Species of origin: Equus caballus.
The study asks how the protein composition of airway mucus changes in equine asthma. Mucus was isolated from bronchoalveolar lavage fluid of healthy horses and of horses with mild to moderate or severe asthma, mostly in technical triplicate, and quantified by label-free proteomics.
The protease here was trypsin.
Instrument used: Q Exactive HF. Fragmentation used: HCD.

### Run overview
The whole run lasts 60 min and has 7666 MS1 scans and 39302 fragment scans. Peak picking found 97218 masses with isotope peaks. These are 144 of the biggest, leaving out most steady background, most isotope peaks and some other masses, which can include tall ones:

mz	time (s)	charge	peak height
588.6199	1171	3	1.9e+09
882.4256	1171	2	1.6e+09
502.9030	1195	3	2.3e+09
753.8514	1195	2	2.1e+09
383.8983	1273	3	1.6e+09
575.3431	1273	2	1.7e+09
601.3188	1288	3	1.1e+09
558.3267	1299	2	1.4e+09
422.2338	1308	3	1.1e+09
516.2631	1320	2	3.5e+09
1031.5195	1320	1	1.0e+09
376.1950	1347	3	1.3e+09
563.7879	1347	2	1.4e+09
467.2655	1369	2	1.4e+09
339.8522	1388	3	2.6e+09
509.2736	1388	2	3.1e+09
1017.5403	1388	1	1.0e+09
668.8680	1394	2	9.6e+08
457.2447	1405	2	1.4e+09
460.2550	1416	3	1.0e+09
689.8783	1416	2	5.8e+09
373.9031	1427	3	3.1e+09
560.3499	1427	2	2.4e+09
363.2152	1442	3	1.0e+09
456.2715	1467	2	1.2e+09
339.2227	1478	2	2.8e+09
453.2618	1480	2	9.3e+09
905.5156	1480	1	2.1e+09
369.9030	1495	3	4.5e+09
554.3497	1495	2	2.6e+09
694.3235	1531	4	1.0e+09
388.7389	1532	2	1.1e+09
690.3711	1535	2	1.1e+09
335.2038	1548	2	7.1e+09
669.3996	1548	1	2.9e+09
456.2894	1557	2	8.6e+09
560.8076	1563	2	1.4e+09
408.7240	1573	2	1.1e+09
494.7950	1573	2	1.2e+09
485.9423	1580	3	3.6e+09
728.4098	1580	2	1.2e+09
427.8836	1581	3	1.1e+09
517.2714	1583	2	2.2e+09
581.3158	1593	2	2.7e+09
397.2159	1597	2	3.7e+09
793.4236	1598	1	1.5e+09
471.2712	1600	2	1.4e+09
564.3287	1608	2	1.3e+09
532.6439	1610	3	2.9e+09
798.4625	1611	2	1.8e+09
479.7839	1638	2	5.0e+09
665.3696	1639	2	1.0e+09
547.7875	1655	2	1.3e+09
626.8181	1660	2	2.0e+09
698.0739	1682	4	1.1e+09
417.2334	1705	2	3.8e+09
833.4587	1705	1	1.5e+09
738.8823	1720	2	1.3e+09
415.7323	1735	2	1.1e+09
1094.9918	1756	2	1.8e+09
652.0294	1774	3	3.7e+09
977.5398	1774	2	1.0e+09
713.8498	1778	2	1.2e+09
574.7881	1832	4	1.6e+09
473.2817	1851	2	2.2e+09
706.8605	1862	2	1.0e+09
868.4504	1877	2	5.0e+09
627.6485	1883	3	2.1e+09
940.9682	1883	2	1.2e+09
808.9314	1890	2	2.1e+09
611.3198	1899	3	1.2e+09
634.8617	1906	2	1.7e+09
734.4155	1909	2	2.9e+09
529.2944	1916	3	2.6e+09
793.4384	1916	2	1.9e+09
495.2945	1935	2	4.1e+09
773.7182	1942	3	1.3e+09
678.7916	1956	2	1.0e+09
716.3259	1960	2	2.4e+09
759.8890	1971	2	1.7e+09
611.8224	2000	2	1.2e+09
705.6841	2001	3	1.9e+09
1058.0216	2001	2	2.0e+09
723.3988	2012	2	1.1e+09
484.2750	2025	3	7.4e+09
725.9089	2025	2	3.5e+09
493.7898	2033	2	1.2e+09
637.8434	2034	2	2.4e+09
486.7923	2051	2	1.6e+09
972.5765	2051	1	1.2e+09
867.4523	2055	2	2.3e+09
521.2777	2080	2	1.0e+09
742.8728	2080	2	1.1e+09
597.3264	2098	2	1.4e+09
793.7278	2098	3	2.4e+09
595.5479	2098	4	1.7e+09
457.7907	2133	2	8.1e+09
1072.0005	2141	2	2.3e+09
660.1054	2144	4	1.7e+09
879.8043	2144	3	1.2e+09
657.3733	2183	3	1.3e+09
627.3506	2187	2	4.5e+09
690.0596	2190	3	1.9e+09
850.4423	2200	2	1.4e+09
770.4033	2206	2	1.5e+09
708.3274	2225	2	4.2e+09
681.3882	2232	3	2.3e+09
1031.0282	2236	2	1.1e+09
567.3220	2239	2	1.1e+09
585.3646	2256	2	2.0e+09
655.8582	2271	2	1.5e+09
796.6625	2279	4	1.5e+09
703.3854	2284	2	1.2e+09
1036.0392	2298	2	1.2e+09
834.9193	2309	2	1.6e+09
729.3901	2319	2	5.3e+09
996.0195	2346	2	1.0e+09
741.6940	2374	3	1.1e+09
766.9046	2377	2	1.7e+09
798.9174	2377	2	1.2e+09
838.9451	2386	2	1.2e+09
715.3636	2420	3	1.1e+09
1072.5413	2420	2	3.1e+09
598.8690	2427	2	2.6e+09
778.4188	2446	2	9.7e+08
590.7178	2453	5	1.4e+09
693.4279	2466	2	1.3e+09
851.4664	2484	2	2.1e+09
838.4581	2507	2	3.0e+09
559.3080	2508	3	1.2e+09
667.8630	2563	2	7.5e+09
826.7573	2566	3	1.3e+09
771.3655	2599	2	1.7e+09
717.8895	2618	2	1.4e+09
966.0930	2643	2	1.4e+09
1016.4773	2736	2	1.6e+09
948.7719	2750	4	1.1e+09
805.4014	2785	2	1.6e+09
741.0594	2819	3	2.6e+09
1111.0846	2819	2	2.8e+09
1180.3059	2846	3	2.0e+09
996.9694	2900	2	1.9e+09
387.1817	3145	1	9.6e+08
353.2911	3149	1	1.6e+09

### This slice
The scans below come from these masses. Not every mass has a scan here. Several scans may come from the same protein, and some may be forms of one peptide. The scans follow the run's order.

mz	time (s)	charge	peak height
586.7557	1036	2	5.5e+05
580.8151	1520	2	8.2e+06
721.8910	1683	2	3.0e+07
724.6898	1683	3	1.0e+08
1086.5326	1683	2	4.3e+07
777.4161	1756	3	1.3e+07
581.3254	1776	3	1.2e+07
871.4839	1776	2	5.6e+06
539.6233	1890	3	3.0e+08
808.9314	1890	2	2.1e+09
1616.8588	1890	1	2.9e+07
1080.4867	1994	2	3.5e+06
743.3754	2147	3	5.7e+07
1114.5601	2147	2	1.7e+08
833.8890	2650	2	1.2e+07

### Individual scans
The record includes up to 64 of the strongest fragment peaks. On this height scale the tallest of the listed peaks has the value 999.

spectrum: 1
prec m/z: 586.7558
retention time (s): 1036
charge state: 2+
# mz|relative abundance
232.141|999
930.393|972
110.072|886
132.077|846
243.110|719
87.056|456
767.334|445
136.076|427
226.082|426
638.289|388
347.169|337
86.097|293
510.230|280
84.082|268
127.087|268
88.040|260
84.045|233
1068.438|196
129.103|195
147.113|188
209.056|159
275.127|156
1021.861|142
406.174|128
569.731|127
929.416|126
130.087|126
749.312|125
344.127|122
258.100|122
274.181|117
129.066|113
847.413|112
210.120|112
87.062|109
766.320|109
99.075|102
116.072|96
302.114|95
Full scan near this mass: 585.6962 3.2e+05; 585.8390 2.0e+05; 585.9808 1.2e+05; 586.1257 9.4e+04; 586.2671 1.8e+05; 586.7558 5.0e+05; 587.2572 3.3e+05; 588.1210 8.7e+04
Candidates:
  NQYEQYN[Deamidated]GR, probability 0.99
Assignments:
| m/z | ion |
|---|---|
| 232.141 | y2 |
| 930.393 | y7 |
| 243.110 | b2 |
| 87.056 | a1 |
| 767.334 | y6 |
| 136.076 | immonium Y |
| 226.082 | b2-NH3 |
| 638.289 | y5 |
| 347.169 | y3 |
| 510.230 | y4 |
| 84.045 | immonium E-H2O |
| 406.174 | b3 |

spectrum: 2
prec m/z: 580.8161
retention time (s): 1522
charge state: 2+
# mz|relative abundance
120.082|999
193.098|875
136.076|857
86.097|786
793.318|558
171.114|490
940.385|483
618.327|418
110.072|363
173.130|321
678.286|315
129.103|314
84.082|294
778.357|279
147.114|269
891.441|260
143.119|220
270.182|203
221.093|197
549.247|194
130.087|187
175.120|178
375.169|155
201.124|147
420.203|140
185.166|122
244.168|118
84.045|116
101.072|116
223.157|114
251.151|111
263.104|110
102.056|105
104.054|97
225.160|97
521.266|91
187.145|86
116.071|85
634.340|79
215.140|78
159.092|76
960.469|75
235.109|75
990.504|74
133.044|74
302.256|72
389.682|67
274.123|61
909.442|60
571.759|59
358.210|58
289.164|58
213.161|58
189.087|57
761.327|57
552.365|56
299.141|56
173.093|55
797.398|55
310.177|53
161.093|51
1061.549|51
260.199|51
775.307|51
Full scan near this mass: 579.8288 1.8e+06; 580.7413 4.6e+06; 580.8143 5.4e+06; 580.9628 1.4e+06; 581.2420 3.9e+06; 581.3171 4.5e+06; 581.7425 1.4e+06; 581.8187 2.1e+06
Candidates:
  VAVLC[Carbamidomethyl]PYNPK, probability 0.99
Assignments:
| m/z | ion |
|---|---|
| 136.076 | immonium Y |
| 86.097 | immonium L/I |
| 171.114 | b2 |
| 618.327 | y5 |
| 129.103 | y1-H2O |
| 84.082 | immonium K-NH3 |
| 778.357 | y6 |
| 147.114 | y1 |
| 891.441 | y7 |
| 143.119 | a2 |
| 270.182 | b3 |
| 130.087 | y1-NH3 |
| 375.169 | internal-PYN |
| 244.168 | y2 |
| 990.504 | y8 |
| 133.044 | immonium C(cam) |
| 389.682 | y6^2+ |
| 358.210 | y3 |
| 761.327 | y6-NH3 |
| 1061.549 | y9 |

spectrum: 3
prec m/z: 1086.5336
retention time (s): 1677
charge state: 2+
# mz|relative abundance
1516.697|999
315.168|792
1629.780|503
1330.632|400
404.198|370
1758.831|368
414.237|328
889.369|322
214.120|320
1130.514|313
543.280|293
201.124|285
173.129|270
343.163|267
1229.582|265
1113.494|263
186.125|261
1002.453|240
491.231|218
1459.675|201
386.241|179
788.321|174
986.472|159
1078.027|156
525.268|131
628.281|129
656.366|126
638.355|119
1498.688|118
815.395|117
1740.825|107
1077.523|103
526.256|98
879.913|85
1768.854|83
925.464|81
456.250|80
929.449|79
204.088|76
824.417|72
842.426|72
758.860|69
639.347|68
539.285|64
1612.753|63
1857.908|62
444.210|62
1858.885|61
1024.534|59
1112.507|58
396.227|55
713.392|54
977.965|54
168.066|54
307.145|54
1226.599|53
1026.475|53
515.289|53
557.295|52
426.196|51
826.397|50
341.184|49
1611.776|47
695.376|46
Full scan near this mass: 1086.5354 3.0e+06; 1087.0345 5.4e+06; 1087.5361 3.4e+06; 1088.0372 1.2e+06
Candidates:
  TVNVELGETVQLTC[Carbamidomethyl]HSPC[Carbamidomethyl]K, probability 0.99
Assignments:
| m/z | ion |
|---|---|
| 1516.697 | y13 |
| 315.168 | b3 |
| 1629.780 | y14 |
| 1330.632 | y11 |
| 404.198 | y3 |
| 1758.831 | y15 |
| 414.237 | b4 |
| 889.369 | y7 |
| 214.120 | internal-VN |
| 1130.514 | y9 |
| 543.280 | b5 |
| 201.124 | b2 |
| 173.129 | a2 |
| 343.163 | internal-NVE |
| 1229.582 | y10 |
| 1113.494 | y9-NH3 |
| 186.125 | internal-VN-CO |
| 1002.453 | y8 |
| 491.231 | y4 |
| 1459.675 | y12 |
| 386.241 | a4 |
| 788.321 | y6 |
| 986.472 | y17^2+ |
| 1078.027 | parent-NH3^2+ |
| 525.268 | b5-H2O |
| 656.366 | b6 |
| 638.355 | b6-H2O |
| 1498.688 | y13-H2O |
| 815.395 | y14^2+ |
| 1740.825 | y15-H2O |
| 1077.523 | parent-H2O^2+ |
| 526.256 | b5-NH3 |
| 879.913 | y15^2+ |
| 1768.854 | b16 |
| 925.464 | b9-H2O |
| 456.250 | internal-NVEL |
| 929.449 | y16^2+ |
| 824.417 | b8-H2O |
| 842.426 | b8 |
| 1612.753 | y14-NH3 |
| 1857.908 | y16 |
| 1024.534 | b10-H2O |
| 1112.507 | y9-H2O |
| 396.227 | b4-H2O |
| 713.392 | b7 |
| 977.965 | y17-NH3^2+ |
| 307.145 | y2 |
| 1611.776 | y14-H2O |
| 695.376 | b7-H2O |

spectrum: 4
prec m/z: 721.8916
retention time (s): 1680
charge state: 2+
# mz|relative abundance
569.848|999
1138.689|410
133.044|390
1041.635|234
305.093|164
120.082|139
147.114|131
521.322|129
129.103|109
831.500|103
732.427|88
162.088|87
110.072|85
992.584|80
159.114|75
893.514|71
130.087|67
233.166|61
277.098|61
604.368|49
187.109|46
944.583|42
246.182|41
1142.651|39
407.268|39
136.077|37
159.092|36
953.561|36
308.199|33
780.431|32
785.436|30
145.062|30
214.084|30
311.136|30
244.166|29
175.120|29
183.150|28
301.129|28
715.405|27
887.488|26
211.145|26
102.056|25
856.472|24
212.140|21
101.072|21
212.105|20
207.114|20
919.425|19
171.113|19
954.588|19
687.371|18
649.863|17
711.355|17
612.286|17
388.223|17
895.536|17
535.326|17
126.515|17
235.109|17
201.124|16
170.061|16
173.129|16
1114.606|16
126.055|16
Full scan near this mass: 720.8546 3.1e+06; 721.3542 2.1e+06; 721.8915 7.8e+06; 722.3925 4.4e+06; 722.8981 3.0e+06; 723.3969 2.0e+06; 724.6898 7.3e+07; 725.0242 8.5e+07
Candidates:
  SGC[Carbamidomethyl]PPLVQSTGLVK, probability 0.99
Assignments:
| m/z | ion |
|---|---|
| 569.848 | y11^2+ |
| 1138.689 | y11 |
| 133.044 | immonium C(cam) |
| 1041.635 | y10 |
| 305.093 | b3 |
| 147.114 | y1 |
| 521.322 | y10^2+ |
| 129.103 | y1-H2O |
| 831.500 | y8 |
| 732.427 | y7 |
| 130.087 | y1-NH3 |
| 277.098 | a3 |
| 604.368 | y6 |
| 944.583 | y9 |
| 246.182 | y2 |
| 407.268 | internal-PPLV |
| 308.199 | internal-PPL |
| 145.062 | b2 |
| 183.150 | internal-PL-CO |
| 715.405 | y7-NH3 |
| 211.145 | internal-PL |
| 101.072 | immonium Q |
| 171.113 | internal-GL |
| 649.863 | y12^2+ |
| 711.355 | b7 |
| 612.286 | b6 |
| 535.326 | internal-PPLVQ |

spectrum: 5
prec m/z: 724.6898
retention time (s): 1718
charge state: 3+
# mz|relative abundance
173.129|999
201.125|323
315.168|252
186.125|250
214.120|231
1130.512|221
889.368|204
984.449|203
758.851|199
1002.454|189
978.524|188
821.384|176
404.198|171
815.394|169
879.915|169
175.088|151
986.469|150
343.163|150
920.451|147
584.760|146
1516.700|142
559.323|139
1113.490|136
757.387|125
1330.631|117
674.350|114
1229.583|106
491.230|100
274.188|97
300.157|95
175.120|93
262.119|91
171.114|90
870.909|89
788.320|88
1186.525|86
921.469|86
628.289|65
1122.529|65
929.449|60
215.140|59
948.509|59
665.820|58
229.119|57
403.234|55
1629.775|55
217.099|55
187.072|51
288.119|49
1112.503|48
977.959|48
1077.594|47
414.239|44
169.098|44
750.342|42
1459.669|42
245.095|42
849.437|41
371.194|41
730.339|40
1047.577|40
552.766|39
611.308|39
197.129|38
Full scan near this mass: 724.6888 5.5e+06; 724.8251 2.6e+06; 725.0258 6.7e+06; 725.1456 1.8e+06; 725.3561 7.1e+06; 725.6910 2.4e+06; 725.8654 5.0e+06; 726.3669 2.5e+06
Same neutral mass as scan 3, at another charge. Shared peaks include scan 3's y11, y12, y13, y14, y14^2+, y15^2+, y16^2+ and y17^2+.
Candidates:
  TVNVELGETVQLTC[Carbamidomethyl]HSPC[Carbamidomethyl]K, probability 0.99
Assignments:
| m/z | ion |
|---|---|
| 173.129 | a2 |
| 201.125 | b2 |
| 315.168 | b3 |
| 186.125 | internal-VN-CO |
| 214.120 | internal-VN |
| 1130.512 | y9 |
| 889.368 | y7 |
| 984.449 | y8-H2O |
| 758.851 | y13^2+ |
| 1002.454 | y8 |
| 404.198 | y3 |
| 815.394 | y14^2+ |
| 879.915 | y15^2+ |
| 986.469 | y17^2+ |
| 343.163 | internal-NVE |
| 920.451 | y16-H2O^2+ |
| 1516.700 | y13 |
| 1113.490 | y9-NH3 |
| 1330.631 | y11 |
| 1229.583 | y10 |
| 491.230 | y4 |
| 300.157 | internal-ELG |
| 171.114 | internal-LG |
| 870.909 | y15-H2O^2+ |
| 788.320 | y6 |
| 628.289 | y5 |
| 929.449 | y16^2+ |
| 215.140 | internal-LT |
| 665.820 | y11^2+ |
| 229.119 | internal-VE |
| 1629.775 | y14 |
| 187.072 | internal-GE |
| 288.119 | internal-GET |
| 1112.503 | y9-H2O |
| 977.959 | y17-NH3^2+ |
| 414.239 | b4 |
| 750.342 | y13-NH3^2+ |
| 1459.669 | y12 |
| 730.339 | y12^2+ |
| 197.129 | internal-LT-H2O |

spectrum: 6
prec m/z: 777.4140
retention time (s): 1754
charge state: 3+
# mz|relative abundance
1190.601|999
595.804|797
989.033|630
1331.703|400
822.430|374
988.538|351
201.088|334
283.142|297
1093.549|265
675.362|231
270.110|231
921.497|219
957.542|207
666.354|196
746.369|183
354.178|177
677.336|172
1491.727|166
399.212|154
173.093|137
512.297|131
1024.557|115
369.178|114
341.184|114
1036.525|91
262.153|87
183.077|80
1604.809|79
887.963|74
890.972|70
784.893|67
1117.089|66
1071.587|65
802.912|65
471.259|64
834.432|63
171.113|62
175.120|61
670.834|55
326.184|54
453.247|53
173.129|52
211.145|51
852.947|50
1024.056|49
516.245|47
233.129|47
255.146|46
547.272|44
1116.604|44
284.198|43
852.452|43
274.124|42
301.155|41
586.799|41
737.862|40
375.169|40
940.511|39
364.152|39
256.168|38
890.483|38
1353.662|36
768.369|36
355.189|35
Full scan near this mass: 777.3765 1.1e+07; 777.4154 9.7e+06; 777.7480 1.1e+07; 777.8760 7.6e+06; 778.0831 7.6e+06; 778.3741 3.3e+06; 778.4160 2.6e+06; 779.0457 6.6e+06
Candidates:
  GVVGGSVAVLC[Carbamidomethyl]PYNPK[Carbamidomethyl]EVNSVK, probability 0.40
Assignments:
| m/z | ion |
|---|---|
| 1331.703 | y11 |
| 675.362 | y6 |
| 957.542 | y8 |
| 666.354 | y11^2+ |
| 746.369 | y12^2+ |
| 1491.727 | y12 |
| 1604.809 | y13 |
| 887.963 | y15^2+ |
| 1071.587 | y9 |
| 802.912 | y13^2+ |
| 852.947 | y14^2+ isotope |
| 284.198 | internal-AVL |
| 852.452 | y14^2+ |
| 737.862 | y12-NH3^2+ |
| 375.169 | internal-PYN |
| 940.511 | y8-NH3 |
| 256.168 | b3 |

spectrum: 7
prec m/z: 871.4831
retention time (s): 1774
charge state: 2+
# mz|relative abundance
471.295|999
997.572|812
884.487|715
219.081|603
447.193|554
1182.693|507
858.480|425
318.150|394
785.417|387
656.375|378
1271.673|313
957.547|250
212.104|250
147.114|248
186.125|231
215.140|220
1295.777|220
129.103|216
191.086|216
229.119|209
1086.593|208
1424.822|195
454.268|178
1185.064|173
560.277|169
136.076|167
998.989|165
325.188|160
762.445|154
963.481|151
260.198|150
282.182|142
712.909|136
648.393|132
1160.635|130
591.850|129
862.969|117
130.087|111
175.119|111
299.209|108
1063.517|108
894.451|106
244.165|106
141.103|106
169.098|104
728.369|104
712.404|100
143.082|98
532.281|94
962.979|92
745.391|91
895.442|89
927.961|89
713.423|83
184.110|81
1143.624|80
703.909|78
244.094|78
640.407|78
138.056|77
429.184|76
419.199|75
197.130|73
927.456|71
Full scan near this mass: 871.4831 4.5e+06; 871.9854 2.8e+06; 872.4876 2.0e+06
Candidates:
  SMVELK[Carbamidomethyl]IVEGQPNLK, probability 0.90
Assignments:
| m/z | ion |
|---|---|
| 471.295 | y4 |
| 997.572 | y9 |
| 884.487 | y8 |
| 219.081 | b2 |
| 447.193 | b4 |
| 1182.693 | y10 |
| 858.480 | b7 |
| 318.150 | b3 |
| 785.417 | y7 |
| 656.375 | y6 |
| 1271.673 | b11 |
| 957.547 | b8 |
| 212.104 | internal-PN |
| 147.114 | y1 |
| 1295.777 | y11 |
| 129.103 | y1-H2O |
| 191.086 | a2 |
| 229.119 | internal-VE |
| 1086.593 | b9 |
| 1424.822 | y12 |
| 454.268 | y4-NH3 |
| 560.277 | b5 |
| 325.188 | internal-PNL |
| 762.445 | y13^2+ |
| 260.198 | y2 |
| 712.909 | y12^2+ |
| 648.393 | y11^2+ |
| 591.850 | y10^2+ |
| 862.969 | parent-NH3^2+ |
| 130.087 | y1-NH3 |
| 299.209 | internal-LK[Carbamidomethyl] |
| 728.369 | b6-NH3 |
| 532.281 | a5 |
| 745.391 | b6 |
| 184.110 | internal-PN-CO |
| 1143.624 | b10 |
| 703.909 | y12-H2O^2+ |
| 429.184 | b4-H2O |
| 419.199 | a4 |

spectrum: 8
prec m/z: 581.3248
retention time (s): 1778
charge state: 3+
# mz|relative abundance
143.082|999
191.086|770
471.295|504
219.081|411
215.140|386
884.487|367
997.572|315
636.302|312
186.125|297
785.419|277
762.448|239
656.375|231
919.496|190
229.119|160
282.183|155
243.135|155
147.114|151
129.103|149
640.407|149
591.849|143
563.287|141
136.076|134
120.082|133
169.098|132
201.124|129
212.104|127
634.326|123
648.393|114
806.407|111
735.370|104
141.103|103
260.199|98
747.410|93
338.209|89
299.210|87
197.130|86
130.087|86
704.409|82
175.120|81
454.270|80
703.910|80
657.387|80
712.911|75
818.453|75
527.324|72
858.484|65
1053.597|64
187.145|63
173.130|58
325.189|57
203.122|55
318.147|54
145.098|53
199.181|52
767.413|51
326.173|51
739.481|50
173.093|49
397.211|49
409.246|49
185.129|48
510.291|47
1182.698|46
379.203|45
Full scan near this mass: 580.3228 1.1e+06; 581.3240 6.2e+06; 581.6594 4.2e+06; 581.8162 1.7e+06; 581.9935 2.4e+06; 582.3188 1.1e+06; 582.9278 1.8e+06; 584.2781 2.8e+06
The same neutral mass as scan 7, at another charge and at about the same time. The peaks in common include that scan's y7, y8, y9, y10, y10^2+, y11^2+, y12^2+ and y13^2+.
Candidates:
  SMVELK[Carbamidomethyl]IVEGQPNLK, probability 0.90
Assignments:
| m/z | ion |
|---|---|
| 191.086 | a2 |
| 471.295 | y4 |
| 219.081 | b2 |
| 215.140 | internal-EL-CO |
| 884.487 | y8 |
| 997.572 | y9 |
| 785.419 | y7 |
| 762.448 | y13^2+ |
| 656.375 | y6 |
| 229.119 | internal-VE |
| 243.135 | internal-EL |
| 147.114 | y1 |
| 129.103 | y1-H2O |
| 591.849 | y10^2+ |
| 201.124 | internal-VE-CO |
| 212.104 | internal-PN |
| 648.393 | y11^2+ |
| 260.199 | y2 |
| 299.210 | internal-LK[Carbamidomethyl] |
| 130.087 | y1-NH3 |
| 704.409 | y12-H2O^2+ isotope |
| 454.270 | y4-NH3 |
| 703.910 | y12-H2O^2+ |
| 712.911 | y12^2+ |
| 527.324 | internal-VELK[Carbamidomethyl] |
| 858.484 | b7 |
| 325.189 | internal-PNL |
| 318.147 | b3 |
| 767.413 | y7-H2O |
| 1182.698 | y10 |

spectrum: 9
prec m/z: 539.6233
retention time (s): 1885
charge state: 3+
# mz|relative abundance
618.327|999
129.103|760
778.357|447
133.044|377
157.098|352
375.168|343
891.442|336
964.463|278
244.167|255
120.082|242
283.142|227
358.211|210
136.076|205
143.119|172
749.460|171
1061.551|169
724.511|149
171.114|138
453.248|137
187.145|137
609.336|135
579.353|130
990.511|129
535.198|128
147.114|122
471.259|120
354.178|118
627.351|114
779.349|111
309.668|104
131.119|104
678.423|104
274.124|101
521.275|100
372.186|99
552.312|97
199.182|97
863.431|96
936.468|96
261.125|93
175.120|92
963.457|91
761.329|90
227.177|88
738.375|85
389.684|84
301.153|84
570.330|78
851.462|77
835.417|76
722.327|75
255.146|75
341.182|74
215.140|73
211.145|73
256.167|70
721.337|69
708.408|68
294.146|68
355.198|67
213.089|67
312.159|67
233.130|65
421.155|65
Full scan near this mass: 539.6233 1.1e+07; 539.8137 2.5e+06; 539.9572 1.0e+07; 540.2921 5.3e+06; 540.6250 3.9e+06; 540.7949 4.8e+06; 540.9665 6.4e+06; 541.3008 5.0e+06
Compared with scan 2, the neutral mass is about 456.23 Da heavier. The peaks in common include that scan's y2, y3, y5, y6, y6^2+, y7, y8 and y9. Moved by the same mass: that scan's b2 to 627.351 (b8 here).
Candidates:
  GVVGGSVAVLC[Carbamidomethyl]PYNPK, probability 0.99
Assignments:
| m/z | ion |
|---|---|
| 618.327 | y5 |
| 129.103 | a2 |
| 778.357 | y6 |
| 133.044 | immonium C(cam) |
| 157.098 | b2 |
| 375.168 | internal-PYN |
| 891.442 | y7 |
| 244.167 | y2 |
| 358.211 | y3 |
| 136.076 | immonium Y |
| 143.119 | internal-VA-CO |
| 1061.551 | y9 |
| 171.114 | internal-VA |
| 609.336 | b8-H2O |
| 990.511 | y8 |
| 535.198 | internal-C[Carbamidomethyl]PYN |
| 147.114 | y1 |
| 627.351 | b8 |
| 309.668 | y5^2+ |
| 274.124 | internal-LC[Carbamidomethyl] |
| 521.275 | y4 |
| 261.125 | internal-PY |
| 761.329 | y6-NH3 |
| 389.684 | y6^2+ |
| 301.153 | y5-NH3^2+ |
| 341.182 | y3-NH3 |
| 256.167 | b3 |
| 708.408 | b9-H2O |
| 233.130 | internal-PY-CO |
| 421.155 | internal-C[Carbamidomethyl]PY |

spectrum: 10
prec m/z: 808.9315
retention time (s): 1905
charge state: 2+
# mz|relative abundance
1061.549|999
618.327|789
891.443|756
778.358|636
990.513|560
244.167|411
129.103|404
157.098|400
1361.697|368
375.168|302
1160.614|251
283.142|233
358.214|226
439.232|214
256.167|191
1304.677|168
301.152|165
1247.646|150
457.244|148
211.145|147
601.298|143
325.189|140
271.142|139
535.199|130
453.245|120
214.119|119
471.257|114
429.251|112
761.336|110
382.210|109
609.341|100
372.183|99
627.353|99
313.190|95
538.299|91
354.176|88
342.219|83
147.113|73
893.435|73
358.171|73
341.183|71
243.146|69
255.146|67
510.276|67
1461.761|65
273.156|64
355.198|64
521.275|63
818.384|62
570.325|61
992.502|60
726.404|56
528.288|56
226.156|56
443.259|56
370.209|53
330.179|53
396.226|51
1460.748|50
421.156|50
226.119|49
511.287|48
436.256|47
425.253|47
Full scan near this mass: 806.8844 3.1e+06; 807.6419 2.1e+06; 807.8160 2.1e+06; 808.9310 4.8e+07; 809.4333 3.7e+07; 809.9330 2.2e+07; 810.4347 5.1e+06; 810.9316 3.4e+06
The same neutral mass as scan 9, in a different charge state and at about the same time. Shared peaks include scan 9's y2, y3, y4, y5, y6, y7, y8 and y9.
Candidates:
  GVVGGSVAVLC[Carbamidomethyl]PYNPK, probability 0.99
Assignments:
| m/z | ion |
|---|---|
| 1061.549 | y9 |
| 618.327 | y5 |
| 891.443 | y7 |
| 778.358 | y6 |
| 990.513 | y8 |
| 244.167 | y2 |
| 129.103 | a2 |
| 157.098 | b2 |
| 1361.697 | y13 |
| 375.168 | internal-PYN |
| 1160.614 | y10 |
| 358.214 | y3 |
| 439.232 | b6-H2O |
| 256.167 | b3 |
| 1304.677 | y12 |
| 301.152 | internal-VGGS |
| 1247.646 | y11 |
| 457.244 | b6 |
| 601.298 | y5-NH3 |
| 535.199 | internal-C[Carbamidomethyl]PYN |
| 214.119 | internal-VGG |
| 429.251 | a6 |
| 761.336 | y6-NH3 |
| 609.341 | b8-H2O |
| 627.353 | b8 |
| 313.190 | b4 |
| 538.299 | b7-H2O |
| 147.113 | y1 |
| 341.183 | y3-NH3 |
| 1461.761 | y14 isotope |
| 521.275 | y4 |
| 226.156 | y2-H2O |
| 370.209 | b5 |
| 1460.748 | y14 |
| 421.156 | internal-C[Carbamidomethyl]PY |

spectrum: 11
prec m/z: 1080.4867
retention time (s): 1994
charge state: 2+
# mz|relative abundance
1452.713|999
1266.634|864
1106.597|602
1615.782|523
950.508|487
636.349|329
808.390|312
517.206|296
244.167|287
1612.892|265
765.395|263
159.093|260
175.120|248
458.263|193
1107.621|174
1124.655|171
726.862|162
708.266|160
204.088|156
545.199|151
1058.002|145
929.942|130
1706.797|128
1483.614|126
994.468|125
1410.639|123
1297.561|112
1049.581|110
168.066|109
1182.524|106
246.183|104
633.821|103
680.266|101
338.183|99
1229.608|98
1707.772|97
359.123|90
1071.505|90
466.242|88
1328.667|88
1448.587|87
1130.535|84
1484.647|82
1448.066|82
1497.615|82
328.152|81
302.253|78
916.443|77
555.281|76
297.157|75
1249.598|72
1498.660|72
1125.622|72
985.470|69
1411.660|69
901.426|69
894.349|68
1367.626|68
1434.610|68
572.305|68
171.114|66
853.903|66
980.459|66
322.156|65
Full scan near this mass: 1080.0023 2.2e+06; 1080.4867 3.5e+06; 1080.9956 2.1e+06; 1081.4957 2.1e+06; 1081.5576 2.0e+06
Candidates:
  GDEGWYWC[Carbamidomethyl]GVK[Carbamidomethyl]EGLQYR, probability 0.75
Assignments:
| m/z | ion |
|---|---|
| 1452.713 | y11 |
| 1266.634 | y10 |
| 1106.597 | y9 |
| 1615.782 | y12 |
| 950.508 | y7 |
| 636.349 | y5 |
| 808.390 | y12^2+ |
| 517.206 | a5 |
| 765.395 | y6 |
| 159.093 | immonium W |
| 175.120 | y1 |
| 726.862 | y11^2+ |
| 708.266 | b6 |
| 545.199 | b5 |
| 929.942 | y14^2+ |
| 994.468 | y15^2+ |
| 1049.581 | y8 |
| 633.821 | y10^2+ |
| 680.266 | a6 |
| 338.183 | y2 |
| 359.123 | b4 |
| 466.242 | y3 |
| 1249.598 | y10-NH3 |
| 985.470 | y15-H2O^2+ |
| 901.426 | y13^2+ |
| 894.349 | b7 |
| 171.114 | internal-GL |

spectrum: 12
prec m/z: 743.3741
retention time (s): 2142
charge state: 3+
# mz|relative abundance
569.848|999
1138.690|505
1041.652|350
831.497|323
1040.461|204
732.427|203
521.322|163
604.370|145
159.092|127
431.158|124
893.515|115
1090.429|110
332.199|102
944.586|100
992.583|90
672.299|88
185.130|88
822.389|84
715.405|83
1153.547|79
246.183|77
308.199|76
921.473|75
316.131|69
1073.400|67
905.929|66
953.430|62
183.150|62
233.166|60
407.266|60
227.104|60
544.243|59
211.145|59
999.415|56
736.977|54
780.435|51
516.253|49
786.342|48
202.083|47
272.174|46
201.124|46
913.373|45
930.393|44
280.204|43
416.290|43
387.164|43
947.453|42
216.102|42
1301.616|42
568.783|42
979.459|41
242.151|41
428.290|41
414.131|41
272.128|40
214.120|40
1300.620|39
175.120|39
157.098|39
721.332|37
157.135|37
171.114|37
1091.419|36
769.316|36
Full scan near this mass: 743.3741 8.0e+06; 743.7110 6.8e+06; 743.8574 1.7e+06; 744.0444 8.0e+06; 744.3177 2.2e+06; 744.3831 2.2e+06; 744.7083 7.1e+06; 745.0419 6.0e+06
Against scan 4, the neutral mass is about 785.33 Da heavier. Recurring here: that scan's y2, y6, y7, y8, y9, y10^2+, y11 and y11^2+. Shifted by that mass: scan 4's b2 to 930.393 (b8 here), b3 to 1090.429 (b9 here).
Candidates:
  WEDIQNSGC[Carbamidomethyl]PPLVQSTGLVK, probability 0.99
Assignments:
| m/z | ion |
|---|---|
| 569.848 | y11^2+ |
| 1138.690 | y11 |
| 831.497 | y8 |
| 732.427 | y7 |
| 521.322 | y10^2+ |
| 604.370 | y6 |
| 159.092 | immonium W |
| 431.158 | b3 |
| 1090.429 | b9 |
| 944.586 | y9 |
| 672.299 | b5 |
| 715.405 | y7-NH3 |
| 246.183 | y2 |
| 308.199 | internal-PPL |
| 316.131 | b2 |
| 1073.400 | b9-NH3 |
| 183.150 | internal-PL-CO |
| 407.266 | internal-PPLV |
| 544.243 | b4 |
| 211.145 | internal-PL |
| 786.342 | b6 |
| 202.083 | internal-NS |
| 913.373 | b8-NH3 |
| 930.393 | b8 |
| 416.290 | y4 |
| 387.164 | internal-QNSG |
| 242.151 | internal-IQ |
| 171.114 | internal-GL |
| 769.316 | b6-NH3 |
Likely interfering peptide: IAFLSMTDATTEGK, charge 2, m/z 742.87; its peaks: b2 185.130, b3 332.199, y8 822.389, y9 953.430, y10 1040.461, y11 1153.547, y12 1300.620

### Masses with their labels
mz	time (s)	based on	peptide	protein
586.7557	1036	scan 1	NQYEQYN[Deamidated]GR	PIGR
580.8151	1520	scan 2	VAVLC[Carbamidomethyl]PYNPK	PIGR
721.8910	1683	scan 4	SGC[Carbamidomethyl]PPLVQSTGLVK	PIGR
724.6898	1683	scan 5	TVNVELGETVQLTC[Carbamidomethyl]HSPC[Carbamidomethyl]K	PIGR
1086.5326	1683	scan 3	TVNVELGETVQLTC[Carbamidomethyl]HSPC[Carbamidomethyl]K	PIGR
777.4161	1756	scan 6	GVVGGSVAVLC[Carbamidomethyl]PYNPK[Carbamidomethyl]EVNSVK (only a guess)	PIGR, if the peptide is right
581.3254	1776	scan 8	SMVELK[Carbamidomethyl]IVEGQPNLK	PIGR
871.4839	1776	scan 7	SMVELK[Carbamidomethyl]IVEGQPNLK	PIGR
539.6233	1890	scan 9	GVVGGSVAVLC[Carbamidomethyl]PYNPK	PIGR
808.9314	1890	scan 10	GVVGGSVAVLC[Carbamidomethyl]PYNPK	PIGR
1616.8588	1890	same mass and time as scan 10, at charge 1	GVVGGSVAVLC[Carbamidomethyl]PYNPK	PIGR
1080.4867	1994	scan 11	GDEGWYWC[Carbamidomethyl]GVK[Carbamidomethyl]EGLQYR (uncertain)	PIGR, if the peptide is right
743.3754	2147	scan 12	WEDIQNSGC[Carbamidomethyl]PPLVQSTGLVK	PIGR
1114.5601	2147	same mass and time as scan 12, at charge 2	WEDIQNSGC[Carbamidomethyl]PPLVQSTGLVK	PIGR
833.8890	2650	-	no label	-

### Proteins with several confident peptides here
- Scans 1, 2, 3, 4, 5, 7, 8, 9, 10 and 12: 7 peptides of Polymeric immunoglobulin receptor (PIGR, A0A9L0T780). These scans cover residues 460-475, 486-514, 553-567 and 571-589 of its 862 residues. Scans 6 and 11 may belong here too.